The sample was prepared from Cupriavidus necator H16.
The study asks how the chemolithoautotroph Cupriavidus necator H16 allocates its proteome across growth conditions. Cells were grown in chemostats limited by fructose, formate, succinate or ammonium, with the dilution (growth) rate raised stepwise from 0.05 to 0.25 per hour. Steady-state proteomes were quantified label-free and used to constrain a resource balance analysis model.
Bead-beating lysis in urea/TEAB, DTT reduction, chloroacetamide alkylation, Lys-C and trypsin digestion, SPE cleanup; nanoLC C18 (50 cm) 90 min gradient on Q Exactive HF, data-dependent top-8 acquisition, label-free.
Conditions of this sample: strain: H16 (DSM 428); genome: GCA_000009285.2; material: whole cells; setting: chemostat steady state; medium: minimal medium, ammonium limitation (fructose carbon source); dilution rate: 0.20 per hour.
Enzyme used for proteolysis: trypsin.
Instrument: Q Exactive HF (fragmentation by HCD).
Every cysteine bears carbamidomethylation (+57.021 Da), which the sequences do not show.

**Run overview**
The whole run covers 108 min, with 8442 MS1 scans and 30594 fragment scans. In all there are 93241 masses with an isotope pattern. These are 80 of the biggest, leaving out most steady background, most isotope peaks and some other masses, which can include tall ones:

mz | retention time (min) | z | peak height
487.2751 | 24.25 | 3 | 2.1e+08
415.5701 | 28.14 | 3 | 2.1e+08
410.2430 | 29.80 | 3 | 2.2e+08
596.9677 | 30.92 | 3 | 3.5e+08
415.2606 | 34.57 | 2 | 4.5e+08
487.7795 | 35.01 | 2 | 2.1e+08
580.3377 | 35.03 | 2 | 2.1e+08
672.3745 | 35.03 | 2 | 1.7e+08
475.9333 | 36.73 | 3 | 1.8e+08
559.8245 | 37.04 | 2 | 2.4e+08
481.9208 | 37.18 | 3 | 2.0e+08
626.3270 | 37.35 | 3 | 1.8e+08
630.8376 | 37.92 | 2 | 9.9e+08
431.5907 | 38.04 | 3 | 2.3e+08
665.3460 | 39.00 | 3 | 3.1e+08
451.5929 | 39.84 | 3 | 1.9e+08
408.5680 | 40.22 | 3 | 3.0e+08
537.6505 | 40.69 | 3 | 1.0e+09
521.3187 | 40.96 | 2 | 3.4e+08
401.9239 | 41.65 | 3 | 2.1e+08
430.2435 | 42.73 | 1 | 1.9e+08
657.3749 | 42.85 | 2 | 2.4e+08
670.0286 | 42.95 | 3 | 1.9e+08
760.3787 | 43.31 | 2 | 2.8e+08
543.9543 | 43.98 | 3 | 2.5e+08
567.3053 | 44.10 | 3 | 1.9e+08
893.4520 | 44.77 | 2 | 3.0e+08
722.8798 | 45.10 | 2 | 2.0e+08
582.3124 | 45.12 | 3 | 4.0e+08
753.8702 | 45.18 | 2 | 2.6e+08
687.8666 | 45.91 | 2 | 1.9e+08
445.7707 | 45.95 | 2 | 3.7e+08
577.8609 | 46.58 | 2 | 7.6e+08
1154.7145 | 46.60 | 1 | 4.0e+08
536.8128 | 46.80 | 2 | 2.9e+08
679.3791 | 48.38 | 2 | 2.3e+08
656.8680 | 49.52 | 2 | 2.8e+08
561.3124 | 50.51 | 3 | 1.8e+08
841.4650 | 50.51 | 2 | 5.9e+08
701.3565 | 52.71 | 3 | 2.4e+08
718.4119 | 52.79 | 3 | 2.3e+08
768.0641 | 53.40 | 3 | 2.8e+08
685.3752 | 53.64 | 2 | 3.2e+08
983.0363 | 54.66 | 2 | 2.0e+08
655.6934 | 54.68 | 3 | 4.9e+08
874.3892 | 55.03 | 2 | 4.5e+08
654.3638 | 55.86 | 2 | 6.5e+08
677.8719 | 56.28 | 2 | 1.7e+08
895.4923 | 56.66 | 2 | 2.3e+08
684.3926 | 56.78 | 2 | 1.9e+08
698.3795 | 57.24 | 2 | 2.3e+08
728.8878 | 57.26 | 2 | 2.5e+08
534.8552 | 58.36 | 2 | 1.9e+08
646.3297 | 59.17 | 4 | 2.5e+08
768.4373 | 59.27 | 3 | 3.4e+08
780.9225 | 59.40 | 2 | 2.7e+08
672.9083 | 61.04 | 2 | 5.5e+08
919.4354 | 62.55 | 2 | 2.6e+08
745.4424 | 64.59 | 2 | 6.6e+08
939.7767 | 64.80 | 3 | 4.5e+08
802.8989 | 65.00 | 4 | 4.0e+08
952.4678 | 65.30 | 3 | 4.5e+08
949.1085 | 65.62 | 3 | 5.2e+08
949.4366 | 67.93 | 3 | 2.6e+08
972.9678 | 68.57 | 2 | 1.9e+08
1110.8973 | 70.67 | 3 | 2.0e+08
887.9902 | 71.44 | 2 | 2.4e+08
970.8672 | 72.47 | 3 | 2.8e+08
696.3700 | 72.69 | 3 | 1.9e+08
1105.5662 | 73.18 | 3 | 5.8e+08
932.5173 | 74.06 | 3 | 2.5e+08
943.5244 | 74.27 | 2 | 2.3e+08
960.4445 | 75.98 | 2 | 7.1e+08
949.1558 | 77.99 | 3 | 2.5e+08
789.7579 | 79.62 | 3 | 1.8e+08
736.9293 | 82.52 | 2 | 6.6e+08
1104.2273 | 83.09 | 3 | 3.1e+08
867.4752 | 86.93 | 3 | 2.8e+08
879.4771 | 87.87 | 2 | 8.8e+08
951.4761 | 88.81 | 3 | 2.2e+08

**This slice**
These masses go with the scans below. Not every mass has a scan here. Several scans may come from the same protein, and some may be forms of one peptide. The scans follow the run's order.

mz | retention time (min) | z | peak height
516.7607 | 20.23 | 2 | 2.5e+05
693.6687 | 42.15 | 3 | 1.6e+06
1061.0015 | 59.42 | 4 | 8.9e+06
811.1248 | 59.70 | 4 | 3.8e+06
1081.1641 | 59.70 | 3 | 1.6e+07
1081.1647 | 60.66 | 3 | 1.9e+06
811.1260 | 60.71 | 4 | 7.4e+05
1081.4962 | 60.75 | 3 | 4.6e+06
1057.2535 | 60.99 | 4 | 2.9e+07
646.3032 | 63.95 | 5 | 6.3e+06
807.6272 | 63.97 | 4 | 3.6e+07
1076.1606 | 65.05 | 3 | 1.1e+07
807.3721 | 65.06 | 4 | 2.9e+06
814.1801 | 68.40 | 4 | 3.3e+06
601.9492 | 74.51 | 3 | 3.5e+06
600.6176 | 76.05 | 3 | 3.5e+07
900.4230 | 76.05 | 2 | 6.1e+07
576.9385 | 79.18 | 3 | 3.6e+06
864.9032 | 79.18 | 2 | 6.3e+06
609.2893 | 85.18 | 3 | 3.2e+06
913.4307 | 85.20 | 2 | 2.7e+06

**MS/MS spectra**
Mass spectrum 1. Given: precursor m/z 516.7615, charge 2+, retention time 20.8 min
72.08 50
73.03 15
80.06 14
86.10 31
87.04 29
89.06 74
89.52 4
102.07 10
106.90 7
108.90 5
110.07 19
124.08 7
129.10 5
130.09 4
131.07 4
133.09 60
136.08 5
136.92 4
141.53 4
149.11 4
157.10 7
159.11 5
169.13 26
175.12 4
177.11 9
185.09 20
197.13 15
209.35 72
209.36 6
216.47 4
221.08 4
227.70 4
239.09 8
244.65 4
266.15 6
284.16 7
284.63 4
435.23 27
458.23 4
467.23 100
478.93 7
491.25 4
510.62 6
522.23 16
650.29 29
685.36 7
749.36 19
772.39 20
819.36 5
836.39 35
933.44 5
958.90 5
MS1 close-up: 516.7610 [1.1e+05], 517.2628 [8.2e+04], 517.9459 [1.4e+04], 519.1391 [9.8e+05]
Peak identities: y1 175.12, y4 522.23, y5 650.29, y6 749.36, y7 836.39, y8 933.44, y8^2 467.23, b2 197.13, b3 284.16, y6-64 685.36, y7-64 772.39, y7-17 819.36, y8-64^2 435.23, b3-18 266.15, a2 169.13, imm(V) 72.08
Candidate: VPSVQAM(ox)ER
Assignment confidence: confident, 99%

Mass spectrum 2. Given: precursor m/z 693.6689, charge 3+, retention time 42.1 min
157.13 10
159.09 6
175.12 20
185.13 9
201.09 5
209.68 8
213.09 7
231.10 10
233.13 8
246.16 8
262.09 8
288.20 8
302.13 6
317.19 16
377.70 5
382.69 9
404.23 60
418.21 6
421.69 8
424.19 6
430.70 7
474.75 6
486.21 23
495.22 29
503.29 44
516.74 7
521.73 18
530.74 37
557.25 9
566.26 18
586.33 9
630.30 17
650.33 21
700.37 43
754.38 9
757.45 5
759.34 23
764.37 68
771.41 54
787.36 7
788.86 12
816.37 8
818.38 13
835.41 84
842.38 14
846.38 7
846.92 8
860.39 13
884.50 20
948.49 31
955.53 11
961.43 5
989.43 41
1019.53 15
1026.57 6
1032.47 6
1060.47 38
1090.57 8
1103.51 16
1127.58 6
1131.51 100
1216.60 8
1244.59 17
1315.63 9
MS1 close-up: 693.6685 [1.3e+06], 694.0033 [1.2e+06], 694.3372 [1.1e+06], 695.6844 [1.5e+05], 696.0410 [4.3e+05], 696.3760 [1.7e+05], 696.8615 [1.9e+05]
Peak identities: y1 175.12, y2 246.16, y3 317.19, y4 404.23, y5 503.29, y6 650.33, y7 764.37, y7^2 382.69, y8 835.41, y8^2 418.21, y9 948.49, y9^2 474.75, y10 1019.53, y11 1090.57, b5 630.30, b6 759.34, b7 860.39, b7^2 430.70, b8 989.43, b8^2 495.22, b9 1060.47, b9^2 530.74, b10 1131.51, b10^2 566.26, b11 1244.59, b12 1315.63, b14^2 788.86, y6-64 586.33, y7-64 700.37, y8-64 771.41, y8-17 818.38, y9-64 884.50, y10-64 955.53, y11-64 1026.57, b7-18 842.38, b7-18^2 421.69, b8-18^2 486.21, b9-18^2 521.73, b10-18^2 557.25, a8 961.43, a9 1032.47, a10 1103.51, a11 1216.60, internal AL-28 157.13, internal AL 185.13, internal EA 201.09, internal ET-18 213.09, internal ET 231.10, internal NM(ox) 262.09, internal TEA 302.13, imm(W) 159.09
Candidate: TRGWEETEAALANM(ox)VSAAR
Assignment confidence: confident, 99%

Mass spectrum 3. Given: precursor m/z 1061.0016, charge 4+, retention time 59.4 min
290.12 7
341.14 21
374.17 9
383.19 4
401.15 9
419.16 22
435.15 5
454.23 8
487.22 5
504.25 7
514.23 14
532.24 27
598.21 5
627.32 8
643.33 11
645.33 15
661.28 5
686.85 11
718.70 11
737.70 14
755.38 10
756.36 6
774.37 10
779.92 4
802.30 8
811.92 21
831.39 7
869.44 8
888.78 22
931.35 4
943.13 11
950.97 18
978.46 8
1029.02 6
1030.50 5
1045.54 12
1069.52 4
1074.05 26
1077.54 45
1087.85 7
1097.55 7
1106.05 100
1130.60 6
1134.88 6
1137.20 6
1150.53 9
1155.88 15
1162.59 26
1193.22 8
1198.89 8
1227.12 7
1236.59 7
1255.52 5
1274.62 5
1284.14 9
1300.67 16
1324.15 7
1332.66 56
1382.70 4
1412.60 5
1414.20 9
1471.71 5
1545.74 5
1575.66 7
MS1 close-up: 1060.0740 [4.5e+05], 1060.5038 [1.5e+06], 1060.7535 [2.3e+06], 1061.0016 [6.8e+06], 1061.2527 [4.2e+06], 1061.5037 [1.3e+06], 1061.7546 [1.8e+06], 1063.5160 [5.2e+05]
Peak identities: y11^2 643.33, y12^2 686.85, y13^2 755.38, y14^2 811.92, y15^2 869.44, y16^2 950.97, y18^2 1029.02, y19^2 1077.54, y19^3 718.70, y20^2 1106.05, y20^3 737.70, y21^2 1162.59, y22^2 1227.12, y23^2 1284.14, y24^2 1332.66, y24^3 888.78, y25^2 1414.20, y25^3 943.13, y26^2 1471.71, y27^3 1030.50, y29^3 1087.85, y31^3 1155.88, y32^3 1198.89, y33^3 1236.59, b3 290.12, b4 419.16, b5 532.24, b6 645.33, b7 774.37, b8 831.39, b9 978.46, b13 1412.60, b14 1575.66, y14-64^2 779.92, y19-64^2 1045.54, y20-64^2 1074.05, y20-17^2 1097.55, y21-64^2 1130.60, y24-64^2 1300.67, y24-17^2 1324.15, b4-18 401.15, b5-18 514.23, b6-18 627.32, b7-18 756.36, a5 504.25, internal PNE 341.14, internal MEL 374.17, internal GDFD 435.15, internal PNEI 454.23
Candidate: SAMELLEGFGDFDYPNEIGPGVYDIHSPRVPSVQAM(ox)ER at M+2
Assignment confidence: confident, 98%

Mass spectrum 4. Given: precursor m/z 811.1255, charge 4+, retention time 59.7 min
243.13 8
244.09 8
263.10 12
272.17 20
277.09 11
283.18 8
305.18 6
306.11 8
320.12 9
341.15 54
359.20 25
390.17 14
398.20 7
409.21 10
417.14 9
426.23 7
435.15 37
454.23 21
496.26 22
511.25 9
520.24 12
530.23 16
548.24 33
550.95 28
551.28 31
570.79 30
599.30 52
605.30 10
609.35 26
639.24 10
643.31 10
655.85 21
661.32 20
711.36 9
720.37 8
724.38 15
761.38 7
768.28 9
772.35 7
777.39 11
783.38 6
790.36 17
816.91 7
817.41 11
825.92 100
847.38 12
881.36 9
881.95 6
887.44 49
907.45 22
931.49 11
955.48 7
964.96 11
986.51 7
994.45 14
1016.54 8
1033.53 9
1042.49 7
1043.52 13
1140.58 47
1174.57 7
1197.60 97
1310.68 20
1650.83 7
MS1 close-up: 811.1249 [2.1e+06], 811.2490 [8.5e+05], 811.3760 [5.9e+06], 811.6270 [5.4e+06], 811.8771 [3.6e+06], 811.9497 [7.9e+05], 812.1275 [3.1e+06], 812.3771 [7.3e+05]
Peak identities: y2 272.17, y3 359.20, y4 496.26, y5 609.35, y5^2 305.18, y6 724.38, y7 887.44, y8 986.51, y9 1043.52, y10 1140.58, y10^2 570.79, y11 1197.60, y11^2 599.30, y12 1310.68, y12^2 655.85, y13^2 720.37, y14^2 777.39, y15 1650.83, y15^2 825.92, y15^3 550.95, y16^2 907.45, y16^3 605.30, y17^2 964.96, b3 306.11, b4 435.15, b5 548.24, b6 661.32, b7 790.36, b8 847.38, b9 994.45, y13-18^2 711.36, y15-18^2 816.91, y15-17^2 817.41, b4-18 417.14, b5-18 530.23, b6-18 643.31, b7-18 772.35, a5 520.24, internal EL 243.13, internal NE 244.09, internal DF 263.10, internal M(ox)E 277.09, internal FGD 320.12, internal PNE 341.15, internal M(ox)EL 390.17, internal PNEI 454.23, internal PNEIG 511.25, y15^3 isotope 551.28
Candidate: SAM(ox)ELLEGFGDFDYPNEIGPGVYDIHSPR
Assignment confidence: confident, 99%

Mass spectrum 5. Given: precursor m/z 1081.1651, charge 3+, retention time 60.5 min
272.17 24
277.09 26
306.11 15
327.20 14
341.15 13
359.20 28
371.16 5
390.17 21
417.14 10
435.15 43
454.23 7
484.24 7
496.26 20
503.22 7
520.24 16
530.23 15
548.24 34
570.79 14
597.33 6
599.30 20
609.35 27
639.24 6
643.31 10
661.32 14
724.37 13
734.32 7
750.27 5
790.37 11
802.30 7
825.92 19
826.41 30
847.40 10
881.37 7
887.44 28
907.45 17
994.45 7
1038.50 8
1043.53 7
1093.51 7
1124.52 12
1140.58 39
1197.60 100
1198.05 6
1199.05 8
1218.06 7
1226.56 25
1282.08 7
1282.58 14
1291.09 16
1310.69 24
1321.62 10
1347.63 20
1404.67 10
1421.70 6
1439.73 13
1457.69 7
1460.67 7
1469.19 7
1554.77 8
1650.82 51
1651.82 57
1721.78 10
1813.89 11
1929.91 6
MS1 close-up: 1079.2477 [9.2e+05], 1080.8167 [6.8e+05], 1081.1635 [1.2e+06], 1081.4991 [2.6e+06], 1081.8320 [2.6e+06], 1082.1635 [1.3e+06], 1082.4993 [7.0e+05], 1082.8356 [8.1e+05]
Same neutral mass as scan 4, at another charge. The peaks in common include scan 4's y10, y10^2, y11, y11^2, y12, y15, y15^2 and y16^2.
Peak identities: y2 272.17, y3 359.20, y4 496.26, y5 609.35, y6 724.37, y7 887.44, y9 1043.53, y10 1140.58, y10^2 570.79, y11 1197.60, y11^2 599.30, y12 1310.69, y13 1439.73, y15 1650.82, y15^2 825.92, y16 1813.89, y16^2 907.45, y18^2 1038.50, y20^2 1124.52, y21^2 1198.05, y22^2 1226.56, y23^2 1291.09, y24^2 1347.63, b3 306.11, b4 435.15, b5 548.24, b6 661.32, b7 790.37, b9 994.45, y22-17^2 1218.06, y23-18^2 1282.08, y23-17^2 1282.58, b4-64 371.16, b4-18 417.14, b5-64 484.24, b5-18 530.23, b6-64 597.33, b6-18 643.31, a5 520.24, internal M(ox)E 277.09, internal PNE 341.15, internal M(ox)EL 390.17, internal PNEI 454.23, y15^2 isotope 826.41, y15 isotope 1651.82
Candidate: SAM(ox)ELLEGFGDFDYPNEIGPGVYDIHSPR
Assignment confidence: confident, 99%

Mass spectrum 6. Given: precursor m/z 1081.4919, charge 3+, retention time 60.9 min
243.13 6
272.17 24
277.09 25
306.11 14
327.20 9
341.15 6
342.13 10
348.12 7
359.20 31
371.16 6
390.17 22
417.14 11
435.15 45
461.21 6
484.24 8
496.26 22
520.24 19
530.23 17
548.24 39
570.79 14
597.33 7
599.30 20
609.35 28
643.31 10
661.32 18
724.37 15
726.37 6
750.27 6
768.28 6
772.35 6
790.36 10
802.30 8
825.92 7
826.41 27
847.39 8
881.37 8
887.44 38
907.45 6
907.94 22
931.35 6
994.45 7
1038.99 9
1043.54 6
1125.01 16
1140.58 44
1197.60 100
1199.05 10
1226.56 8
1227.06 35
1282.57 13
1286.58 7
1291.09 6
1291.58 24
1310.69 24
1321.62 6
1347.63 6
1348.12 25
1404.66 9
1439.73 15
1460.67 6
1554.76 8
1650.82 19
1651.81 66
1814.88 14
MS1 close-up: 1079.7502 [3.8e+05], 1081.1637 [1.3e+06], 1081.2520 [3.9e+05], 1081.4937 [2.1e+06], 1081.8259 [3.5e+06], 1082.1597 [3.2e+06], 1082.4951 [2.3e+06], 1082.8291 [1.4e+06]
Compared with scan 5, the neutral mass is about 0.98 Da heavier. Recurring here: scan 5's y6, y7, y10, y10^2, y11, y11^2, y12 and y13. Shifted by that mass, divided by the ion's charge: that scan's y15 to 1651.81, y15^2 to 826.41, y16 to 1814.88, y16^2 to 907.94, y18^2 to 1038.99.
Peak identities: y2 272.17, y3 359.20, y4 496.26, y5 609.35, y6 724.37, y7 887.44, y10 1140.58, y10^2 570.79, y11 1197.60, y11^2 599.30, y12 1310.69, y13 1439.73, y14 1554.76, y15 1651.81, y15^2 826.41, y16 1814.88, y16^2 907.94, y18^2 1038.99, y20^2 1125.01, y22^2 1227.06, y23^2 1291.58, y24^2 1348.12, y25^2 1404.66, b3 306.11, b4 435.15, b5 548.24, b6 661.32, b7 790.36, b8 847.39, b9 994.45, y23-18^2 1282.57, y26-17^2 1460.67, b4-64 371.16, b4-18 417.14, b5-64 484.24, b5-18 530.23, b6-64 597.33, b6-18 643.31, b7-64 726.37, b7-18 772.35, a5 520.24, internal EL 243.13, internal M(ox)E 277.09, internal PN(deam)E 342.13, internal AM(ox)E 348.12, internal M(ox)EL 390.17, internal AM(ox)EL 461.21
Candidate: SAM(ox)ELLEGFGDFDYPN(deam)EIGPGVYDIHSPR
Assignment confidence: confident, 99%

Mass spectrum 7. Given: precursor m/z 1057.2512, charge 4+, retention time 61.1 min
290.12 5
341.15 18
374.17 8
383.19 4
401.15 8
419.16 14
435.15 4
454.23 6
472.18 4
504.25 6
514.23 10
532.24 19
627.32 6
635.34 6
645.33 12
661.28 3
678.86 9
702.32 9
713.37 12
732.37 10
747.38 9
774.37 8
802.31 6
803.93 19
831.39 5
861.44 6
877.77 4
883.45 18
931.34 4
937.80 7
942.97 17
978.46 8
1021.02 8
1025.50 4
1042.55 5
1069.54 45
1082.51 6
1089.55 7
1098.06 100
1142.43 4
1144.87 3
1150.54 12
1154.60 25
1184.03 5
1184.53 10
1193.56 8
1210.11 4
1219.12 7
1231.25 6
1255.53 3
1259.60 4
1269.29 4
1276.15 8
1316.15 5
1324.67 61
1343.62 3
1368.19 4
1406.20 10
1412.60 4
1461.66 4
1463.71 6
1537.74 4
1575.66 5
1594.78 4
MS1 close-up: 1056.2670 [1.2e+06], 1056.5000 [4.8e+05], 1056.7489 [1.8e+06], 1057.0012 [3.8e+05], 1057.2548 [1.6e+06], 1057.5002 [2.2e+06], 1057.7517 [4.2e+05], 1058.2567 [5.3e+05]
Peak identities: y11^2 635.34, y12^2 678.86, y13^2 747.38, y14^2 803.93, y15^2 861.44, y16^2 942.97, y18^2 1021.02, y19^2 1069.54, y19^3 713.37, y20^2 1098.06, y20^3 732.37, y21^2 1154.60, y22^2 1219.12, y23^2 1276.15, y24^2 1324.67, y24^3 883.45, y25^2 1406.20, y25^3 937.80, y26^2 1463.71, y29^3 1082.51, y31^3 1150.54, y32^3 1193.56, y33^3 1231.25, b3 290.12, b4 419.16, b5 532.24, b6 645.33, b7 774.37, b8 831.39, b9 978.46, b13 1412.60, b14 1575.66, y20-17^2 1089.55, y22-18^2 1210.11, y24-17^2 1316.15, b4-18 401.15, b5-18 514.23, b6-18 627.32, a5 504.25, internal PNE 341.15, internal MEL 374.17, internal GDFD 435.15, internal PNEI 454.23
Candidate: SAMELLEGFGDFDYPNEIGPGVYDIHSPRVPSVQAMER at M+3
Assignment confidence: confident, 99%

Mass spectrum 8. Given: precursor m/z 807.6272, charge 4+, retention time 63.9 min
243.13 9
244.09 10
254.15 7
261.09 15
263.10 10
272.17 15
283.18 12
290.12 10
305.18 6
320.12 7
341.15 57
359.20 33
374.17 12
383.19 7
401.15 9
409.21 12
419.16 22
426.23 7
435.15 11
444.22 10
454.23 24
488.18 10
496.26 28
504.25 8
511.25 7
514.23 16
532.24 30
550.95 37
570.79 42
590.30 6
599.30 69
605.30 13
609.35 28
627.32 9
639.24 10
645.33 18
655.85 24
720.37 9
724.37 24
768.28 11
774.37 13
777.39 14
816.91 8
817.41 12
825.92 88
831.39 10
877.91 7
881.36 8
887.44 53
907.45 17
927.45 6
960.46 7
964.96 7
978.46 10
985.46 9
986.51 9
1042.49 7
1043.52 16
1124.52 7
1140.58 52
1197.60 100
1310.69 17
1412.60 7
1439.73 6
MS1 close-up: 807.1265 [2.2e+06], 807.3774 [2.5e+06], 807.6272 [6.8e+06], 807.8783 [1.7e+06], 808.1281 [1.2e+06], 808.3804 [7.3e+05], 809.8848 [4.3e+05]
Peak identities: y2 272.17, y3 359.20, y4 496.26, y5 609.35, y5^2 305.18, y6 724.37, y7 887.44, y7^2 444.22, y8 986.51, y9 1043.52, y10 1140.58, y10^2 570.79, y11 1197.60, y11^2 599.30, y12 1310.69, y12^2 655.85, y13 1439.73, y13^2 720.37, y14^2 777.39, y15^2 825.92, y15^3 550.95, y16^2 907.45, y16^3 605.30, y17^2 964.96, y20^2 1124.52, b3 290.12, b4 419.16, b5 532.24, b6 645.33, b7 774.37, b8 831.39, b9 978.46, b13 1412.60, y11-18^2 590.30, y15-18^2 816.91, y15-17^2 817.41, b4-18 401.15, b5-18 514.23, b6-18 627.32, b9-18 960.46, a5 504.25, internal EL 243.13, internal NE 244.09, internal PGV 254.15, internal ME 261.09, internal DF 263.10, internal FGD 320.12, internal PNE 341.15, internal MEL 374.17, internal GDFD 435.15, internal PNEI 454.23, internal PNEIG 511.25
Candidate: SAMELLEGFGDFDYPNEIGPGVYDIHSPR at M+2
Assignment confidence: confident, 99%

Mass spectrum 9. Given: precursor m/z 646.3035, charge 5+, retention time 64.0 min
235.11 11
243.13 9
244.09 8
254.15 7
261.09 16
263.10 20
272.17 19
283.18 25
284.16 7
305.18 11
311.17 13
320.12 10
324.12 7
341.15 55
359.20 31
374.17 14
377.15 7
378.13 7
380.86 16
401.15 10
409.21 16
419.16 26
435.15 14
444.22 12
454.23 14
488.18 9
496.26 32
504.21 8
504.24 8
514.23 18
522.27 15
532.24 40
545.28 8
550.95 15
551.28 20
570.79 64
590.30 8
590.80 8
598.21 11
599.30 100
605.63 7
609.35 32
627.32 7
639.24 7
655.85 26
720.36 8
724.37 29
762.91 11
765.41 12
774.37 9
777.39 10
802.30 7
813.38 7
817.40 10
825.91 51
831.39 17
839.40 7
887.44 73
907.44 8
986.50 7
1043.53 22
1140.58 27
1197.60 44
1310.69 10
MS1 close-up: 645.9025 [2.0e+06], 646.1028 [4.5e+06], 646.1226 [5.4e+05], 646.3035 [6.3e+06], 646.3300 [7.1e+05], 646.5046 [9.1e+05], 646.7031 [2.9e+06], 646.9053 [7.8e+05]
Peak identities: y2 272.17, y3 359.20, y4 496.26, y5 609.35, y5^2 305.18, y6 724.37, y7 887.44, y7^2 444.22, y8 986.50, y9 1043.53, y9^2 522.27, y10 1140.58, y10^2 570.79, y10^3 380.86, y11 1197.60, y11^2 599.30, y12 1310.69, y12^2 655.85, y13^2 720.36, y14^2 777.39, y15^2 825.91, y15^3 550.95, y16^2 907.44, b4 419.16, b5 532.24, b7 774.37, b8 831.39, y11-18^2 590.30, y15-17^2 817.40, b4-18 401.15, b5-18 514.23, b6-18 627.32, b8-18 813.38, internal DF-28 235.11, internal EL 243.13, internal NE 244.09, internal PGV 254.15, internal ME 261.09, internal DF 263.10, internal GPGV 311.17, internal FGD 320.12, internal PNE 341.15, internal MEL 374.17, internal GFGD 377.15, internal DFD 378.13, internal GDFD 435.15, internal PNEI 454.23, y15^3 isotope 551.28
Candidate: SAMELLEGFGDFDYPNEIGPGVYDIHSPR at M+2
Assignment confidence: confident, 99%

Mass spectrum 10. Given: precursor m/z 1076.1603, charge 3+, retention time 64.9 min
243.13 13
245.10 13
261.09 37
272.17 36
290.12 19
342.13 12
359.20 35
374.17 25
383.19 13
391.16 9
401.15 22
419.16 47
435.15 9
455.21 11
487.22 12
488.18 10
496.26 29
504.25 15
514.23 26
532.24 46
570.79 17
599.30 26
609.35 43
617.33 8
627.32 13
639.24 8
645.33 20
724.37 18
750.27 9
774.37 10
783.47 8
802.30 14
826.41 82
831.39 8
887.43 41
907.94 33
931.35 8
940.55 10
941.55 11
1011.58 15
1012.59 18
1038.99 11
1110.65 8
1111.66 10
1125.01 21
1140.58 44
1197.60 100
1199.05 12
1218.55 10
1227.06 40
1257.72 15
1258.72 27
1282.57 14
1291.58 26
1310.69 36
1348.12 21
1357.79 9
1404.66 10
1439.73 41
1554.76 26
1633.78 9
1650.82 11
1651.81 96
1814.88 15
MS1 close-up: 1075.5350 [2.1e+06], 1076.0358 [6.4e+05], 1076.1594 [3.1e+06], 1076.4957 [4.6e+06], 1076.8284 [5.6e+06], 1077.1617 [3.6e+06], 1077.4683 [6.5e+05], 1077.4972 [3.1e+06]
Against scan 6, this peptide measures about 15.99 Da lighter. Shared peaks include that scan's y16, y16^2, y18^2, y20^2, y22^2, y23^2, y24^2 and y25^2. Moved by the same mass: scan 6's b3 to 290.12, b4 to 419.16, b5 to 532.24, b6 to 645.33, b7 to 774.37.
Peak identities: y2 272.17, y3 359.20, y4 496.26, y5 609.35, y6 724.37, y7 887.43, y10 1140.58, y10^2 570.79, y11 1197.60, y11^2 599.30, y12 1310.69, y13 1439.73, y14 1554.76, y15 1651.81, y15^2 826.41, y16 1814.88, y16^2 907.94, y18^2 1038.99, y20^2 1125.01, y22^2 1227.06, y23^2 1291.58, y24^2 1348.12, y25^2 1404.66, b3 290.12, b4 419.16, b5 532.24, b6 645.33, b7 774.37, b8 831.39, y22-17^2 1218.55, y23-18^2 1282.57, b4-18 401.15, b5-18 514.23, b6-18 627.32, a4 391.16, a5 504.25, a6 617.33, internal EL 243.13, internal ME 261.09, internal PN(deam)E 342.13, internal MEL 374.17, internal GDFD 435.15, internal PN(deam)EI 455.21
Candidate: SAMELLEGFGDFDYPN(deam)EIGPGVYDIHSPR
Assignment confidence: confident, 99%

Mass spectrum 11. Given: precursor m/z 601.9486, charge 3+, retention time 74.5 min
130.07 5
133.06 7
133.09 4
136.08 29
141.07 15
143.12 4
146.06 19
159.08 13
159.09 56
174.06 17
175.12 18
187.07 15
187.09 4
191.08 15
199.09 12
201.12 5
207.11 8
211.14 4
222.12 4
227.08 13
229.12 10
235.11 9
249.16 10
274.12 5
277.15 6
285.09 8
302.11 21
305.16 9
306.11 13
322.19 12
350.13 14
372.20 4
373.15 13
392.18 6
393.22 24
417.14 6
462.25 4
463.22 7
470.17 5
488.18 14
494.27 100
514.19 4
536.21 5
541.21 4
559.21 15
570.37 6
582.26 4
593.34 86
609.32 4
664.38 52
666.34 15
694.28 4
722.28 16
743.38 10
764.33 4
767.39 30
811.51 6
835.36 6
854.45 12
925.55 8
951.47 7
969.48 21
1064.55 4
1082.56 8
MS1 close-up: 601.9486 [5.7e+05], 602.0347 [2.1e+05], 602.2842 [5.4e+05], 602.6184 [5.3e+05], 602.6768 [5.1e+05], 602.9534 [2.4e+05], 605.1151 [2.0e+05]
Peak identities: y1 175.12, y2 322.19, y3 393.22, y4 494.27, y5 593.34, y6 664.38, y7 854.45, y8 969.48, y9 1082.56, b2 187.07, b3 373.15, b4 488.18, b5 559.21, b6 722.28, b7 835.36, y2-17 305.16, y8-18 951.47, y9-18 1064.55, b4-18 470.17, b5-18 541.21, a2 159.08, a6 694.28, internal VT 201.12, internal AY-28 207.11, internal LD 229.12, internal AY 235.11, internal YL-28 249.16, internal DW-28 274.12, internal YL 277.15, internal DW 302.11, internal DW(kyn) 306.11, internal DAY 350.13, internal YLD 392.18, internal DWD 417.14, internal DAYL 463.22, internal YLDW(kyn) 582.26, imm(Y) 136.08, imm(W) 159.09
Candidate: ADWDAYLDW(kyn)AVTAFR
Assignment confidence: probable, 90%

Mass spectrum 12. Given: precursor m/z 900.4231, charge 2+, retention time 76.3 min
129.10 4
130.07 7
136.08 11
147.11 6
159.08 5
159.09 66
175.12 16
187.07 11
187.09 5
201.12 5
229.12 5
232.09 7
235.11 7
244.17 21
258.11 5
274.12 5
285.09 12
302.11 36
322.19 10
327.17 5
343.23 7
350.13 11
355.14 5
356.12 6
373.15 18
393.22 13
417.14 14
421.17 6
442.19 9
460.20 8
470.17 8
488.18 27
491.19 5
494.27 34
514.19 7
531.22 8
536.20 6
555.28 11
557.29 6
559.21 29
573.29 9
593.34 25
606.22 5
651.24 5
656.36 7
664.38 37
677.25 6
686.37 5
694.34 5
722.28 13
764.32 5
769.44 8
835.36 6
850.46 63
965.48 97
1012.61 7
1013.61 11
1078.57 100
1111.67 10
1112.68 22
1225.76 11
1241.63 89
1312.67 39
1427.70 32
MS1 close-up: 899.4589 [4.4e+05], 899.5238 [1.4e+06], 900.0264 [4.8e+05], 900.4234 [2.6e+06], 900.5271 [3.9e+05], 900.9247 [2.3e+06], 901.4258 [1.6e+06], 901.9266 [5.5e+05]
Relative to scan 11, the neutral mass is about 3.99 Da lighter. Recurring here: that scan's b6, b7, y1, y2, y3, y4, y5 and y6. Moved by the same mass: that scan's y7 to 850.46, y8 to 965.48, y9 to 1078.57.
Peak identities: y1 175.12, y2 322.19, y3 393.22, y4 494.27, y5 593.34, y6 664.38, y7 850.46, y8 965.48, y9 1078.57, y10 1241.63, y11 1312.67, y12 1427.70, b2 187.07, b3 373.15, b4 488.18, b5 559.21, b6 722.28, b7 835.36, b3-18 355.14, b4-18 470.17, a2 159.08, a5 531.22, internal VT 201.12, internal LD 229.12, internal AY 235.11, internal DW-28 274.12, internal DW 302.11, internal DAY 350.13, internal DWD 417.14, imm(Y) 136.08, imm(W) 159.09
Candidate: ADWDAYLDWAVTAFR
Assignment confidence: confident, 99%
Apparently also in the isolation window: SGSIDLIVIDSVAALVPK [z=2] - y1 147.11, b3 232.09, y2 244.17, y3 343.23, b5 460.20, b6 573.29, b7 686.37, y10 1012.61, y11 1111.67

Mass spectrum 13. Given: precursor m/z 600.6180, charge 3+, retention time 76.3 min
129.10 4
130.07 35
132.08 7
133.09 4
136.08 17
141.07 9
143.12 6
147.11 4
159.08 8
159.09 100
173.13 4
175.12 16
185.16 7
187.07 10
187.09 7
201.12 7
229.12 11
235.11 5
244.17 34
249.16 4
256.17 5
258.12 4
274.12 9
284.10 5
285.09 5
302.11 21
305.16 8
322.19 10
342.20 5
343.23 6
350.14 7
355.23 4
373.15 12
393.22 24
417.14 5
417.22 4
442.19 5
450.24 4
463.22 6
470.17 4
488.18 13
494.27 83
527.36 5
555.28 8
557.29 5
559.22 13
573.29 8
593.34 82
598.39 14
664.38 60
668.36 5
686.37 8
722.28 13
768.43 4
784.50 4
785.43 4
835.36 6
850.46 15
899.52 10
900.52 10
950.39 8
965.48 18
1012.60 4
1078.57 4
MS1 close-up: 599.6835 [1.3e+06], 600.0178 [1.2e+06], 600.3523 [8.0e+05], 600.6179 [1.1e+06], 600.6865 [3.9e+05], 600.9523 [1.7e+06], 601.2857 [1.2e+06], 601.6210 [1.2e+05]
The same neutral mass as scan 12, in a different charge state and at about the same time. Recurring here: that scan's y2, y3, y4, y5, y6, y7, y8 and y9.
Peak identities: y1 175.12, y2 322.19, y3 393.22, y4 494.27, y5 593.34, y6 664.38, y7 850.46, y8 965.48, y9 1078.57, b2 187.07, b3 373.15, b4 488.18, b5 559.22, b6 722.28, b7 835.36, b8 950.39, y2-17 305.16, y7-17^2 417.22, b4-18 470.17, a2 159.08, internal VT-28 173.13, internal VT 201.12, internal LD 229.12, internal AY 235.11, internal WA 258.12, internal DW-28 274.12, internal DW 302.11, internal DAY 350.14, internal DWD 417.14, internal DAYL 463.22, imm(Y) 136.08, imm(W) 159.09
Candidate: ADWDAYLDWAVTAFR
Assignment confidence: confident, 99%
Apparently also in the isolation window: SGSIDLIVIDSVAALVPK [z=3] - y1 147.11, y2 244.17, y3 343.23, y5 527.36, b6 573.29, y6 598.39, b7 686.37, y8 784.50, y9 899.52, y10 1012.60

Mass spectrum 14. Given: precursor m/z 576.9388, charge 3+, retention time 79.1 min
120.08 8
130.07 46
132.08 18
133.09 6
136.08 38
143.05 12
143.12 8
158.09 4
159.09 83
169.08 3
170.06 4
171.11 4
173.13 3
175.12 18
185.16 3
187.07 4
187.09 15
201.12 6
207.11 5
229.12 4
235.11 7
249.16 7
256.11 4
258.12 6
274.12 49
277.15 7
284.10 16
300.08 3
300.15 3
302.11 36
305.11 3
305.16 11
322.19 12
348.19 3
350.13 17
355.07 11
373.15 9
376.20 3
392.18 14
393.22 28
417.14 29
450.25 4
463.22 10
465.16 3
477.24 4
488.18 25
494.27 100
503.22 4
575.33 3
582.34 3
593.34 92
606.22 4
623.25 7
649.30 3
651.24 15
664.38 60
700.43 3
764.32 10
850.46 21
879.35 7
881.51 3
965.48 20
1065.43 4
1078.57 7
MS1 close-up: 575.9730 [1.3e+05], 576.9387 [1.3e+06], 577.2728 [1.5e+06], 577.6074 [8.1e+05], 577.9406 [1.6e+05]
Against scan 12, the neutral mass is about 71.04 Da lighter. Shared peaks include scan 12's y2, y3, y4, y5, y6, y7, y8 and y9. Shifted by that mass: scan 12's b3 to 302.11 (b2 here), b4 to 417.14 (b3 here), b5 to 488.18 (b4 here), b6 to 651.24 (b5 here), b7 to 764.32 (b6 here).
Peak identities: y1 175.12, y2 322.19, y3 393.22, y4 494.27, y5 593.34, y6 664.38, y7 850.46, y8 965.48, y9 1078.57, b2 302.11, b3 417.14, b4 488.18, b5 651.24, b6 764.32, b7 879.35, b8 1065.43, y1-17 158.09, y2-17 305.16, y3-17 376.20, y4-17 477.24, y5-18 575.33, b2-18 284.10, a2 274.12, a5 623.25, internal AV-28 143.12, internal AV 171.11, internal VT-28 173.13, internal DA 187.07, internal VT 201.12, internal AY-28 207.11, internal LD 229.12, internal AY 235.11, internal YL-28 249.16, internal WA 258.12, internal YL 277.15, internal AYL 348.19, internal DAY 350.13, internal WDA 373.15, internal YLD 392.18, internal DAYL 463.22, imm(F) 120.08, imm(Y) 136.08, imm(W) 159.09
Candidate: DWDAYLDWAVTAFR
Assignment confidence: confident, 99%

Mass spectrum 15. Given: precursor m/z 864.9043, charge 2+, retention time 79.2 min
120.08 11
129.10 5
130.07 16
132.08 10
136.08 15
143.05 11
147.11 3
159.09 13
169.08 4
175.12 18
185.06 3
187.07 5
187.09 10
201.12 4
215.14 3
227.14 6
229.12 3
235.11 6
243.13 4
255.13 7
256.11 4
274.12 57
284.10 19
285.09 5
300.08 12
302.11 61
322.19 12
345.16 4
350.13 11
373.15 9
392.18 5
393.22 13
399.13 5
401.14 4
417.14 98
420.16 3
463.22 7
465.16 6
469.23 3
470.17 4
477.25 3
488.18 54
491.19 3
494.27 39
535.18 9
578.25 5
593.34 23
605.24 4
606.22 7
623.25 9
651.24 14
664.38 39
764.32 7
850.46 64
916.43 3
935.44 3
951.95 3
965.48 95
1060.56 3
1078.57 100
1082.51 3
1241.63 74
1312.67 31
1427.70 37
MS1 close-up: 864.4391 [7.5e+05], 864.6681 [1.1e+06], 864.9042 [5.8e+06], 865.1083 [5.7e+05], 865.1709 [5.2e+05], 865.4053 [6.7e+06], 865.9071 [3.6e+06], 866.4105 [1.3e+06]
The same neutral mass as scan 14, at another charge and at about the same time. Recurring here: scan 14's y2, y3, y4, y5, y6, y7, y8 and y9.
Peak identities: y1 175.12, y2 322.19, y3 393.22, y4 494.27, y5 593.34, y6 664.38, y7 850.46, y8 965.48, y9 1078.57, y10 1241.63, y11 1312.67, y12 1427.70, b2 302.11, b3 417.14, b4 488.18, b5 651.24, b6 764.32, y4-17 477.25, y9-18 1060.56, b2-18 284.10, b3-18 399.13, b4-18 470.17, a2 274.12, a5 623.25, internal DA 187.07, internal VT 201.12, internal LD 229.12, internal AY 235.11, internal DAY 350.13, internal WDA 373.15, internal YLD 392.18, internal DAYL 463.22, imm(F) 120.08, imm(Y) 136.08, imm(W) 159.09
Candidate: DWDAYLDWAVTAFR
Assignment confidence: confident, 99%

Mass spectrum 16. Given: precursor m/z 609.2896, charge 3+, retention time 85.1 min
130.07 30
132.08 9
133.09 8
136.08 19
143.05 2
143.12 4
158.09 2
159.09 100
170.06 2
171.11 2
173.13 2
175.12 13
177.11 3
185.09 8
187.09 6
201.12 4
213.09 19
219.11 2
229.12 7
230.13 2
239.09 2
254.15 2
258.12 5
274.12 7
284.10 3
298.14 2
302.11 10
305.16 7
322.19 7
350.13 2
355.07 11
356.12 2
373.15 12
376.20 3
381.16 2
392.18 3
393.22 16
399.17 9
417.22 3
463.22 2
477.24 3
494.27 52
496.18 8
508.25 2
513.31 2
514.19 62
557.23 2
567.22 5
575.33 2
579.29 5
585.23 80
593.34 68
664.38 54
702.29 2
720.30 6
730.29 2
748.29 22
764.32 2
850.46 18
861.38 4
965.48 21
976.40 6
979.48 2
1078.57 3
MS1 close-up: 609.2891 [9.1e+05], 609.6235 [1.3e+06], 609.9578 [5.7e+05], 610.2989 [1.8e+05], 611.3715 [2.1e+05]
Against scan 13, this peptide measures about 26.01 Da heavier. Recurring here: that scan's y2, y3, y4, y5, y6, y7, y8 and y9. Shifted by that mass: that scan's b2 to 213.09, b3 to 399.17, b4 to 514.19, b5 to 585.23, b6 to 748.29.
Peak identities: y1 175.12, y2 322.19, y3 393.22, y4 494.27, y5 593.34, y6 664.38, y7 850.46, y8 965.48, y9 1078.57, b2 213.09, b3 399.17, b4 514.19, b5 585.23, b6 748.29, b7 861.38, b8 976.40, y1-17 158.09, y2-17 305.16, y3-17 376.20, y4-17 477.24, y5-18 575.33, y7-17^2 417.22, b3-18 381.16, b4-18 496.18, b5-18 567.22, b6-18 730.29, a2 185.09, a5 557.23, a6 720.30, internal AV-28 143.12, internal AV 171.11, internal VT-28 173.13, internal VT 201.12, internal AF 219.11, internal LD 229.12, internal WA-28 230.13, internal WA 258.12, internal DW-28 274.12, internal DW 302.11, internal DAY 350.13, internal WDA 373.15, internal YLD 392.18, internal DAYL 463.22, imm(Y) 136.08, imm(W) 159.09
Candidate: (+26)-ADWDAYLDWAVTAFR
Assignment confidence: probable, 90%

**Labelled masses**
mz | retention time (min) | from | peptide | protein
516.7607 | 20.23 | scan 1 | VPSVQAM(ox)ER | metE
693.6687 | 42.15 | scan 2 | TRGWEETEAALANM(ox)VSAAR | metE
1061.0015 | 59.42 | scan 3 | SAMELLEGFGDFDYPNEIGPGVYDIHSPRVPSVQAM(ox)ER at M+2 | metE
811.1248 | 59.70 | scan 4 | SAM(ox)ELLEGFGDFDYPNEIGPGVYDIHSPR | metE
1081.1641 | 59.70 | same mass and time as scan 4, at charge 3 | SAM(ox)ELLEGFGDFDYPNEIGPGVYDIHSPR | metE
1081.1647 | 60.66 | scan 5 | SAM(ox)ELLEGFGDFDYPNEIGPGVYDIHSPR | metE
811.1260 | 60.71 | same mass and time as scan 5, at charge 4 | SAM(ox)ELLEGFGDFDYPNEIGPGVYDIHSPR | metE
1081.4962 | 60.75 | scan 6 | SAM(ox)ELLEGFGDFDYPN(deam)EIGPGVYDIHSPR | metE
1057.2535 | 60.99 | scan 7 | SAMELLEGFGDFDYPNEIGPGVYDIHSPRVPSVQAMER at M+3 | metE
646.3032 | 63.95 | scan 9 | SAMELLEGFGDFDYPNEIGPGVYDIHSPR at M+2 | metE
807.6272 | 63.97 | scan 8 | SAMELLEGFGDFDYPNEIGPGVYDIHSPR at M+2 | metE
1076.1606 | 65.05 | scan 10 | SAMELLEGFGDFDYPN(deam)EIGPGVYDIHSPR | metE
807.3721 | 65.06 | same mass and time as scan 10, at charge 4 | SAMELLEGFGDFDYPN(deam)EIGPGVYDIHSPR | metE
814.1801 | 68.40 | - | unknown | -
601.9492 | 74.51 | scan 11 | ADWDAYLDW(kyn)AVTAFR | metE
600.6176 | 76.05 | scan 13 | ADWDAYLDWAVTAFR | metE
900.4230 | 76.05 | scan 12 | ADWDAYLDWAVTAFR | metE
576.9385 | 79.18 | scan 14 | DWDAYLDWAVTAFR | metE
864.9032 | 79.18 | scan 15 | DWDAYLDWAVTAFR | metE
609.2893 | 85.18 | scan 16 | (+26)-ADWDAYLDWAVTAFR | metE
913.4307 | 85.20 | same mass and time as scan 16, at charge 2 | (+26)-ADWDAYLDWAVTAFR | metE

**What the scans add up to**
- Scans 1, 2, 3, 4, 5, 6, 7, 8, 9, 10, 11, 12, 13, 14, 15 and 16: 6 peptides of 5-methyltetrahydropteroyltriglutamate--homocysteine methyltransferase (metE, Q0K0V6). These scans cover residues 613-627, 670-707 and 731-749 of its 792 residues.